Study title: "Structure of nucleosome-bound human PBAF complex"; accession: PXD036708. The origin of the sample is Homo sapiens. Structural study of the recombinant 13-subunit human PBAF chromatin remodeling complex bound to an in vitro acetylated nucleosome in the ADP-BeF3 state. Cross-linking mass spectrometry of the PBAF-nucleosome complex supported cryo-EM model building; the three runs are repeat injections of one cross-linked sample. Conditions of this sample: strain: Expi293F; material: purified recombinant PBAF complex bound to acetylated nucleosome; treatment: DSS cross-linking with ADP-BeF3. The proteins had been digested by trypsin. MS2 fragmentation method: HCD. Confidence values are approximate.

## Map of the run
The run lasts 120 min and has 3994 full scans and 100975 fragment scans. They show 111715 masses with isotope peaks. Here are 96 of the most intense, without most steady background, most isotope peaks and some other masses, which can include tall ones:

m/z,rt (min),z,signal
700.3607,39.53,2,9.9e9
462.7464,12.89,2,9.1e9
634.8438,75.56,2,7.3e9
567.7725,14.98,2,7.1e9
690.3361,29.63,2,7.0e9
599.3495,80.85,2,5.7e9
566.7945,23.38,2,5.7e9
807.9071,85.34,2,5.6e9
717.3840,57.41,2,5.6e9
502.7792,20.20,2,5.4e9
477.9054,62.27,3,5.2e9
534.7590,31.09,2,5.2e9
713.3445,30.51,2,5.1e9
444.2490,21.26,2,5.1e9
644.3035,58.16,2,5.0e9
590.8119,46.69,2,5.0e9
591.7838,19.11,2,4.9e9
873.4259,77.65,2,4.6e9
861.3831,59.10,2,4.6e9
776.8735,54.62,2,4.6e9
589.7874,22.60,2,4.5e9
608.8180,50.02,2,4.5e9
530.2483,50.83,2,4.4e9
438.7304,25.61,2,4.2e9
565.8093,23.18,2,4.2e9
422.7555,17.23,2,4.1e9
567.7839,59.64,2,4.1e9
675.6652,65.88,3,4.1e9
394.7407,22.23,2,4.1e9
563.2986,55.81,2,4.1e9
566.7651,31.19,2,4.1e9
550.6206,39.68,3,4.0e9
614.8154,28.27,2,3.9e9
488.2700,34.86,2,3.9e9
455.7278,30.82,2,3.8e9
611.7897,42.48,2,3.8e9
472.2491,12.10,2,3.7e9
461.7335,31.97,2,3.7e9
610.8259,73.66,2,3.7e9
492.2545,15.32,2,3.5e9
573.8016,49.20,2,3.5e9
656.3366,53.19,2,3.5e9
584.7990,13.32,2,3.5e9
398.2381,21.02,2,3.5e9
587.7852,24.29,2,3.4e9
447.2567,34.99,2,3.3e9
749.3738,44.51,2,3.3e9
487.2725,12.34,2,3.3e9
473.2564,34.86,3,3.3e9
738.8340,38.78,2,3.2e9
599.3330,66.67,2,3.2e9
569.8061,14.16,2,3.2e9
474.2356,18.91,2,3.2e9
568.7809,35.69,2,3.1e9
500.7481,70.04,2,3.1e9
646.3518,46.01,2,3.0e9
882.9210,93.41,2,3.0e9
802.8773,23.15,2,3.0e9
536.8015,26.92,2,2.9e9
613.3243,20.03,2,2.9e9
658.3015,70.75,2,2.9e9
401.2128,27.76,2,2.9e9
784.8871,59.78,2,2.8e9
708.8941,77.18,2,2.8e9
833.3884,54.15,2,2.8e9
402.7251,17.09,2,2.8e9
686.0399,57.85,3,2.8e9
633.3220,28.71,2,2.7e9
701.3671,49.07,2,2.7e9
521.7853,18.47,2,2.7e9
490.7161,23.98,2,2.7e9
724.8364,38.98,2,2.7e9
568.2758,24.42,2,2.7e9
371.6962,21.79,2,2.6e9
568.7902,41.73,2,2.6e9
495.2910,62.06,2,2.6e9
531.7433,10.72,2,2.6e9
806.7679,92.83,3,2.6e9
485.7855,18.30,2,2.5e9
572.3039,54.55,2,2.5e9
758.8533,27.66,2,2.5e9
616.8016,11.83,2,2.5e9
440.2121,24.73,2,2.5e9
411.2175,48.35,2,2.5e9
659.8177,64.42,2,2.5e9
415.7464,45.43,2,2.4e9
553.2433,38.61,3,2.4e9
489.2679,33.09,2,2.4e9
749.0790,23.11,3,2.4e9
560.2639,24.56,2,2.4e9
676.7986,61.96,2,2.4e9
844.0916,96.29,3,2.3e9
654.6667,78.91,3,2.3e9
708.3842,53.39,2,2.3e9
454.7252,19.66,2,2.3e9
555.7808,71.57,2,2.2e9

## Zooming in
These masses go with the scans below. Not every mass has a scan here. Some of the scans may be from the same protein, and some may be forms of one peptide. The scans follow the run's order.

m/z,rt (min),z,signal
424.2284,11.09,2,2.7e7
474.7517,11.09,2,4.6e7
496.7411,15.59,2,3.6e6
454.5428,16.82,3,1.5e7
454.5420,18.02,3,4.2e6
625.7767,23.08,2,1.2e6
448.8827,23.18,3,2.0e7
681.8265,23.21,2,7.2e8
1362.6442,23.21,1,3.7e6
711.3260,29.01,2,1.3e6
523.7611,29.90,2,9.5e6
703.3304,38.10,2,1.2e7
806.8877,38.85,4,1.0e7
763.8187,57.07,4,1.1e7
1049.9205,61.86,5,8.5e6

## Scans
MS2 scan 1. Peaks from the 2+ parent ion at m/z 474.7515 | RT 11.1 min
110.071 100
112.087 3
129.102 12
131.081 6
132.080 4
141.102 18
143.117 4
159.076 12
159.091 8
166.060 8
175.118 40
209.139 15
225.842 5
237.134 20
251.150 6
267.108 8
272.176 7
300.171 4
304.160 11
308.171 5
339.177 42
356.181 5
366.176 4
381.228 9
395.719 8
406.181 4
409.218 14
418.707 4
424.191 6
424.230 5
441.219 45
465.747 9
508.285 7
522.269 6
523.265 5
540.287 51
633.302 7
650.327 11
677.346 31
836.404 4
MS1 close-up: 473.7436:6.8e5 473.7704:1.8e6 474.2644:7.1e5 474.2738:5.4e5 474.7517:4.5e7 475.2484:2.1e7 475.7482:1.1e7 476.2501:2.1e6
Leading candidate: TGLHVHER (confident)
From: AT-rich interactive domain-containing protein 2 (ARID2, Q68CP9)
Fragment assignments: H immonium = 110.071; R-NH3 immonium = 112.087; a2 = 131.081; b2 = 159.076; y1 = 175.118; internal-HV-CO = 209.139; internal-HV = 237.134; internal-LH = 251.150; internal-HE = 267.108; y2 = 304.160; internal-GLH = 308.171; y5(2+) = 339.177; internal-VHE = 366.176; y6(2+) = 395.719; b4 = 409.218; y3-NH3 = 424.191; y7(2+) = 424.230; y3 = 441.219; prec-H2O(2+) = 465.747; b5 = 508.285; y4-NH3 = 523.265; y4 = 540.287; y5 = 677.346

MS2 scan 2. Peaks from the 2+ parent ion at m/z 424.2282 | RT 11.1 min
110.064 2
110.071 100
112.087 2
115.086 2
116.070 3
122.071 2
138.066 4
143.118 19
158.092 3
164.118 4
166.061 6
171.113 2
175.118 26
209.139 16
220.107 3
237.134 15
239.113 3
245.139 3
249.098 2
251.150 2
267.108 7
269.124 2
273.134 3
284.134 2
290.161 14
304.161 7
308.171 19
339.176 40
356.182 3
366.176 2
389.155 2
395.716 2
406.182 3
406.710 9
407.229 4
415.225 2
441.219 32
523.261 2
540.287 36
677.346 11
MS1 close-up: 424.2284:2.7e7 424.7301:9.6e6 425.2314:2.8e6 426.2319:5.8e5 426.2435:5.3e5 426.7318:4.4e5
Against scan 1, the neutral mass is about 101.05 Da lighter. The two peak together, so the shorter may have broken off the longer in the ion source. Shared peaks include scan 1's y1, y2, y3, y4, y5, y5(2+) and y6(2+). Shifted by that mass: scan 1's b4 to 308.171 (b3 here).
Leading candidate: GLHVHER (confident)
From: AT-rich interactive domain-containing protein 2 (ARID2, Q68CP9)
Fragment assignments: H immonium = 110.071; R-NH3 immonium = 112.087; a2 = 143.118; y1-NH3 = 158.092; b2 = 171.113; y1 = 175.118; internal-HV-CO = 209.139; internal-HV = 237.134; internal-HE-CO = 239.113; internal-HE-H2O = 249.098; internal-LH = 251.150; internal-HE = 267.108; b3-H2O = 290.161; y2 = 304.161; b3 = 308.171; y5(2+) = 339.176; internal-VHE = 366.176; y6(2+) = 395.716; prec-H2O(2+) = 415.225; y3 = 441.219; y4-NH3 = 523.261; y4 = 540.287; y5 = 677.346

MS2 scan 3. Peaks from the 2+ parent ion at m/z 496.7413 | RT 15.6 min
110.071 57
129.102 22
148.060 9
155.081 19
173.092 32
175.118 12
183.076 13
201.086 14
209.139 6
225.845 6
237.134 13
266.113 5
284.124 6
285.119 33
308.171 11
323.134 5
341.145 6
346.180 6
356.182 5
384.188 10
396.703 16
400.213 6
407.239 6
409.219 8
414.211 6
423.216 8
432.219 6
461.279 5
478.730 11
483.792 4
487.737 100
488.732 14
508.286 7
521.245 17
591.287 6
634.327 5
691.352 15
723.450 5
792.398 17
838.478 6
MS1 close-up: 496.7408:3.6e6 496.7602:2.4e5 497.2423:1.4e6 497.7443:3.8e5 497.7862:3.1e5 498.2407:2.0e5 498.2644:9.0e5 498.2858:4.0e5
Leading candidate: EATGLHVHE (confident)
From: AT-rich interactive domain-containing protein 2 (ARID2, Q68CP9)
Fragment assignments: H immonium = 110.071; y1 = 148.060; a2 = 173.092; b2-H2O = 183.076; b2 = 201.086; internal-HV-CO = 209.139; internal-HV = 237.134; b3-H2O = 284.124; y2 = 285.119; internal-GLH = 308.171; b4-H2O = 341.145; y6(2+) = 346.180; y3 = 384.188; y7(2+) = 396.703; internal-GLHV = 407.239; internal-TGLH = 409.219; b8-H2O(2+) = 414.211; b8(2+) = 423.216; y8(2+) = 432.219; prec-H2O(2+) = 487.737; y4 = 521.245; b6-H2O = 591.287; y5 = 634.327; y6 = 691.352; y7 = 792.398

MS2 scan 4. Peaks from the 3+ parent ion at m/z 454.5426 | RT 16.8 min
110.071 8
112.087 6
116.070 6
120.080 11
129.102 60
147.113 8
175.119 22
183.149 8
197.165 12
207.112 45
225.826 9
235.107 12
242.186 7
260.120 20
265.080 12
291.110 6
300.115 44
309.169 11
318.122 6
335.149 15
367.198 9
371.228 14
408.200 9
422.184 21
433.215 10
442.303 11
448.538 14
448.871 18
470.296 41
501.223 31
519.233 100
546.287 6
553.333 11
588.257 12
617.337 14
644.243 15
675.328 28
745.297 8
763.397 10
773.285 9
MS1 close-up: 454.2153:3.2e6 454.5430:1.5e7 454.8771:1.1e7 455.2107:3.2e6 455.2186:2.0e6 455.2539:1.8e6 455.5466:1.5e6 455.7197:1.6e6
Leading candidate: KIEVM(+15.99)EN(-17.03)PSC(+57.02)R (likely)
From: AT-rich interactive domain-containing protein 2 (ARID2, Q68CP9), if the peptide is right
Fragment assignments: R-NH3 immonium = 112.087; y1 = 175.119; b2 = 242.186; y4(2+) = 260.120; y5-NH3(2+) = 300.115; b5(2+) = 309.169; y2-NH3 = 318.122; y2 = 335.149; b3 = 371.228; y3 = 422.184; a4 = 442.303; prec-H2O(3+) = 448.538; prec-NH3(3+) = 448.871; b4 = 470.296; y4-H2O = 501.223; y4 = 519.233; b5-CH4SO = 553.333; b5 = 617.337; y6 = 745.297

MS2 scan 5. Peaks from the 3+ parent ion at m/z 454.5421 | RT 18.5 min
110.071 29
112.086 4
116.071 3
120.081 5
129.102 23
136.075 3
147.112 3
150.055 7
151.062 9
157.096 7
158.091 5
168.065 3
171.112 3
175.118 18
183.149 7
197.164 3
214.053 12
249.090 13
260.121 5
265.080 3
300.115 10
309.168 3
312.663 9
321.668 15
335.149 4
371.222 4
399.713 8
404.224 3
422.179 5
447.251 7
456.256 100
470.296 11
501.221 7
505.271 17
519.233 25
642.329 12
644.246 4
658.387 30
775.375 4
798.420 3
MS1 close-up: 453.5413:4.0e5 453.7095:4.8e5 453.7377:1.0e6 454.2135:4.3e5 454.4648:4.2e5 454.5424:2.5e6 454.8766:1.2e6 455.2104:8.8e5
Leading candidate: KIEVM(+15.99)EN(-17.03)PSC(+57.02)R (likely)
From: AT-rich interactive domain-containing protein 2 (ARID2, Q68CP9), if the peptide is right
Fragment assignments: R-NH3 immonium = 112.086; y1-NH3 = 158.091; y1 = 175.118; y4(2+) = 260.121; y5-NH3(2+) = 300.115; b5(2+) = 309.168; y2 = 335.149; b3 = 371.222; y3 = 422.179; b4 = 470.296; y4-H2O = 501.221; y4 = 519.233

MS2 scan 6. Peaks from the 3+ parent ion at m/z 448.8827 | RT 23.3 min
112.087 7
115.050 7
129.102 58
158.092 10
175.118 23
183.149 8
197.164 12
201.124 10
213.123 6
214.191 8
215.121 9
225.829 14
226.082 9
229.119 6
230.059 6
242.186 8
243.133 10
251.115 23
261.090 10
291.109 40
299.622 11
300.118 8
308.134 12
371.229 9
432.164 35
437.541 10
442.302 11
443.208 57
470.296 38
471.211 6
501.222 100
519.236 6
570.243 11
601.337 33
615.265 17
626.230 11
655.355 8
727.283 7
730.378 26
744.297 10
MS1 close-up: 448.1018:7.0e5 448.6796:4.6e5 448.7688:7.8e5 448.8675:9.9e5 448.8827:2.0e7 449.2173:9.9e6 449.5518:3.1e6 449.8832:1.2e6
Leading candidate: KIEVMENPS(-18.01)C(+57.02)R (probable)
From: AT-rich interactive domain-containing protein 2 (ARID2, Q68CP9)
Fragment assignments: R-NH3 immonium = 112.087; y1-NH3 = 158.092; y1 = 175.118; internal-EV-CO = 201.124; a2 = 214.191; internal-EV = 229.119; internal-S(-18.01)C(+57.02) = 230.059; b2 = 242.186; internal-IE = 243.133; y4(2+) = 251.115; internal-ME = 261.090; y5-NH3(2+) = 299.622; y5(2+) = 308.134; b3 = 371.229; a4 = 442.302; prec-NH3(3+) = 443.208; b4 = 470.296; y4 = 501.222; b5 = 601.337; y5 = 615.265; y6-NH3 = 727.283; b6 = 730.378

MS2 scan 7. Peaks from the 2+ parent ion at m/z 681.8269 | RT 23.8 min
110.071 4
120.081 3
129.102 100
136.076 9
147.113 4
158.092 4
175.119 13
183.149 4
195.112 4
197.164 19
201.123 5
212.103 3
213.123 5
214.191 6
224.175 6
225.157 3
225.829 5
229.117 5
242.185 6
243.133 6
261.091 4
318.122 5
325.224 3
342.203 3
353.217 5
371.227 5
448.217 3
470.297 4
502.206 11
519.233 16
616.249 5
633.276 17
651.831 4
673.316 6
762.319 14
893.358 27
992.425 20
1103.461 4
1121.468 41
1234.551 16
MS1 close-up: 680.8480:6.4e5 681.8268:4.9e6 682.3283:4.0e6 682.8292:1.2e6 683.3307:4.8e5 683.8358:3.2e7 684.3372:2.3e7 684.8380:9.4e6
Compared with scan 6, this peptide measures about 18.01 Da heavier. Recurring here: scan 6's b2, b3, b4 and y1. Shifted by that mass: scan 6's y4 to 519.233, y5 to 633.276.
Leading candidate: KIEVMENPSC(+57.02)R (confident)
From: AT-rich interactive domain-containing protein 2 (ARID2, Q68CP9)
Fragment assignments: y1-NH3 = 158.092; y1 = 175.119; internal-EV-CO = 201.123; internal-NP = 212.103; a2 = 214.191; b2-H2O = 224.175; b2-NH3 = 225.157; internal-EV = 229.117; b2 = 242.185; internal-IE = 243.133; internal-ME = 261.091; y2-NH3 = 318.122; internal-IEV = 342.203; b3-H2O = 353.217; b3 = 371.227; b4 = 470.297; y4-NH3 = 502.206; y4 = 519.233; y5-NH3 = 616.249; y5 = 633.276; prec-NH3(2+) = 673.316; y6 = 762.319; y7 = 893.358; y8 = 992.425; y9-H2O = 1103.461; y9 = 1121.468; y10 = 1234.551

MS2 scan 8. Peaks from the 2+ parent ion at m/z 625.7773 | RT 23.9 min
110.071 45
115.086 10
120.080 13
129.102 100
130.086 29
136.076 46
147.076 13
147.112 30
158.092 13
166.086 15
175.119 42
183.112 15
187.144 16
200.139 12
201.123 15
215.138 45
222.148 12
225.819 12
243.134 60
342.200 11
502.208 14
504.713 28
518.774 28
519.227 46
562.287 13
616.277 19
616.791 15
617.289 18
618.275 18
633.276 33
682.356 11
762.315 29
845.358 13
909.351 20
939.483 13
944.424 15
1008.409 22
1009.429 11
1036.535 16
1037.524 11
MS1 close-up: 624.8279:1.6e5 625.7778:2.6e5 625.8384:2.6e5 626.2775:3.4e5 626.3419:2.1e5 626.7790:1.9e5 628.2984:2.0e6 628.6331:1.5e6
Against scan 7, this peptide measures about 112.10 Da lighter. Recurring here: that scan's y1, y4, y5 and y6.
Leading candidate: IEVM(+15.99)ENPSC(+57.02)R (confident)
From: AT-rich interactive domain-containing protein 2 (ARID2, Q68CP9)
Fragment assignments: y1-NH3 = 158.092; y1 = 175.119; a2 = 215.138; b2 = 243.134; b3 = 342.200; y4-NH3 = 502.208; y8(2+) = 504.713; y4 = 519.227; b5 = 618.275; y5 = 633.276; y6 = 762.315; y7-CH4SO = 845.358; y7 = 909.351; y8-CH4SO = 944.424; y8 = 1008.409

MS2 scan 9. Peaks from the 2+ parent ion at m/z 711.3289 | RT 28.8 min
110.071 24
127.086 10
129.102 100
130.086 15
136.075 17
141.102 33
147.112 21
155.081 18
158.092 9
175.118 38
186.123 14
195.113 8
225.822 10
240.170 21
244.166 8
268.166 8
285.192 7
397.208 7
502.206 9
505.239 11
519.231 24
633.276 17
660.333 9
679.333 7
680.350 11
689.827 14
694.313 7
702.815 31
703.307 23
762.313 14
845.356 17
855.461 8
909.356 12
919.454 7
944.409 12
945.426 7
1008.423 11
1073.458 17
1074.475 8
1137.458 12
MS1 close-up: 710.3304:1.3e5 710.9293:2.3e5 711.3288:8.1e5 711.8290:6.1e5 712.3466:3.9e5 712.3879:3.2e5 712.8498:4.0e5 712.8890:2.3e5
Against scan 7, the neutral mass is about 59.00 Da heavier. Shared peaks include scan 7's y1, y4, y5 and y6.
Leading candidate: (+43.01)-KIEVM(+15.99)ENPSC(+57.02)R (likely)
From: AT-rich interactive domain-containing protein 2 (ARID2, Q68CP9), if the peptide is right
Fragment assignments: y1-NH3 = 158.092; y1 = 175.118; b2-NH3 = 268.166; b2 = 285.192; b3-NH3 = 397.208; y4-NH3 = 502.206; y4 = 519.231; y5 = 633.276; b5 = 660.333; prec-CH4SO(2+) = 679.333; prec-NH3(2+) = 702.815; y6 = 762.313; y7-CH4SO = 845.356; y7 = 909.356; y8 = 1008.423; y9-CH4SO = 1073.458; y9 = 1137.458

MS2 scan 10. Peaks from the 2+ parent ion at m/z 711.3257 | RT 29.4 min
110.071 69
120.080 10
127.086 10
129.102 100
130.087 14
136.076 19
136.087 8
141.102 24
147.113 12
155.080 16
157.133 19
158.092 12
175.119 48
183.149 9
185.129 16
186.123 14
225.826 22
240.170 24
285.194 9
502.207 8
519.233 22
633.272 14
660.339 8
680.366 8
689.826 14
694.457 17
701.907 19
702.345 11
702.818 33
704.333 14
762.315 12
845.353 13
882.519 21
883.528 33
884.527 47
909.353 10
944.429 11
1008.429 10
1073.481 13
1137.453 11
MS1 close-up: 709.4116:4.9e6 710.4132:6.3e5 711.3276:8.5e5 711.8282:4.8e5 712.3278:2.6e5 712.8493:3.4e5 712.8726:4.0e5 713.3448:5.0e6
Leading candidate: (+43.01)-KIEVM(+15.99)ENPSC(+57.02)R (possible) or K(+43.01)IEVM(+15.99)ENPSC(+57.02)R (unlikely)
Localization is not certain.
From: AT-rich interactive domain-containing protein 2 (ARID2, Q68CP9), if the peptide is right
Fragment assignments (first sequence): y1-NH3 = 158.092; y1 = 175.119; b2 = 285.194; y4-NH3 = 502.207; y4 = 519.233; y5 = 633.272; b5 = 660.339; prec-NH3(2+) = 702.818; y6 = 762.315; y7-CH4SO = 845.353; y7 = 909.353; y8-CH4SO = 944.429; y8 = 1008.429; y9 = 1137.453

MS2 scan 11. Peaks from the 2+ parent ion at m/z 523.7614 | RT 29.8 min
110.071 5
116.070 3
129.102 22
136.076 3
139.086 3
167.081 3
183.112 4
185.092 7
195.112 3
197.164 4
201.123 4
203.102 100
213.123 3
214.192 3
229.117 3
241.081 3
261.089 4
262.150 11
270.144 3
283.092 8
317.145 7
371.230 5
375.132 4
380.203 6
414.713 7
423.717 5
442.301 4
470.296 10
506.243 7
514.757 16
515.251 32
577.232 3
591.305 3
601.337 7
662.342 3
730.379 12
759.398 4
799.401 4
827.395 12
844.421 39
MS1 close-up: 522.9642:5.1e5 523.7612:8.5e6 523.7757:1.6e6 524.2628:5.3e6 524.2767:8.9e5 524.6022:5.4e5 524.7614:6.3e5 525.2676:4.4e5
Relative to scan 7, the neutral mass is about 316.13 Da lighter. The peaks in common include that scan's b3 and b4. Shifted by that mass: scan 7's y4 to 203.102 (y2 here), y5 to 317.145 (y3 here), y7 to 577.232 (y5 here).
Leading candidate: KIEVMENPS (confident)
From: AT-rich interactive domain-containing protein 2 (ARID2, Q68CP9)
Fragment assignments: y2-H2O = 185.092; internal-EV-CO = 201.123; y2 = 203.102; a2 = 214.192; internal-EV = 229.117; internal-ME = 261.089; y3 = 317.145; b3 = 371.230; internal-MEN = 375.132; a4 = 442.301; b4 = 470.296; prec-H2O(2+) = 514.757; prec-NH3(2+) = 515.251; y5 = 577.232; b5 = 601.337; b6 = 730.379; b7-NH3 = 827.395; b7 = 844.421

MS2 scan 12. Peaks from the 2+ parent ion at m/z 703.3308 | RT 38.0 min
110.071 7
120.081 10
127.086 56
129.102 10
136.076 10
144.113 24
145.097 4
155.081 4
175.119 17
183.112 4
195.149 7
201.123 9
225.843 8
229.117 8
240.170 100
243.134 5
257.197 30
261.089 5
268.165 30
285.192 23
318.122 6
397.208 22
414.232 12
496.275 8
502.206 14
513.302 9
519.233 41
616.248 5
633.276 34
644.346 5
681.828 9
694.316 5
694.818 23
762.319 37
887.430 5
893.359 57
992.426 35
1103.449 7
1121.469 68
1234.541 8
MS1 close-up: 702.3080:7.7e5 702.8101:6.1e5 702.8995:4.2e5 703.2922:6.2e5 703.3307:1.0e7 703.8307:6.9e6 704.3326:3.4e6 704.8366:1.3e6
Compared with scan 7, this peptide measures about 43.01 Da heavier. Recurring here: that scan's y1, y4, y5, y6, y7, y8 and y9. Moved by the same mass: scan 7's b2 to 285.192, b3 to 414.232, b4 to 513.302.
Leading candidate: (+43.01)-KIEVMENPSC(+57.02)R (probable)
From: AT-rich interactive domain-containing protein 2 (ARID2, Q68CP9)
Fragment assignments: a1 = 144.113; y1 = 175.119; internal-EV-CO = 201.123; internal-EV = 229.117; internal-IE = 243.134; a2 = 257.197; internal-ME = 261.089; b2-NH3 = 268.165; b2 = 285.192; y2-NH3 = 318.122; b3-NH3 = 397.208; b3 = 414.232; b4-NH3 = 496.275; y4-NH3 = 502.206; b4 = 513.302; y4 = 519.233; y5-NH3 = 616.248; y5 = 633.276; b5 = 644.346; prec-NH3(2+) = 694.818; y6 = 762.319; b7 = 887.430; y7 = 893.359; y8 = 992.426; y9-H2O = 1103.449; y9 = 1121.469

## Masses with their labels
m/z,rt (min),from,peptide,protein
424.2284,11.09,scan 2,GLHVHER,ARID2
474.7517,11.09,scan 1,TGLHVHER,ARID2
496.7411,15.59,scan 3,EATGLHVHE,ARID2
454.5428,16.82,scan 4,KIEVM(+15.99)EN(-17.03)PSC(+57.02)R (uncertain),"ARID2, if the peptide is right"
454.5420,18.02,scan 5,KIEVM(+15.99)EN(-17.03)PSC(+57.02)R (uncertain),"ARID2, if the peptide is right"
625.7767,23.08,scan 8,IEVM(+15.99)ENPSC(+57.02)R,ARID2
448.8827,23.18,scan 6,KIEVMENPS(-18.01)C(+57.02)R,ARID2
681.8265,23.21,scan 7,KIEVMENPSC(+57.02)R,ARID2
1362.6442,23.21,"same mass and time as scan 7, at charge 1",KIEVMENPSC(+57.02)R,ARID2
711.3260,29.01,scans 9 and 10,(+43.01)-KIEVM(+15.99)ENPSC(+57.02)R (uncertain),"ARID2, if the peptide is right"
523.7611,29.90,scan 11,KIEVMENPS,ARID2
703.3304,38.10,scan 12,(+43.01)-KIEVMENPSC(+57.02)R,ARID2
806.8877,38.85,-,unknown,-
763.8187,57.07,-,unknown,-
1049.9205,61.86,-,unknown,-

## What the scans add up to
- Scans 1, 2, 3, 6, 7, 8, 11 and 12: 6 peptides of AT-rich interactive domain-containing protein 2 (ARID2, Q68CP9). These scans cover residues 1252-1272 of its 1835 residues. Scans 4, 5, 9 and 10 may belong here too.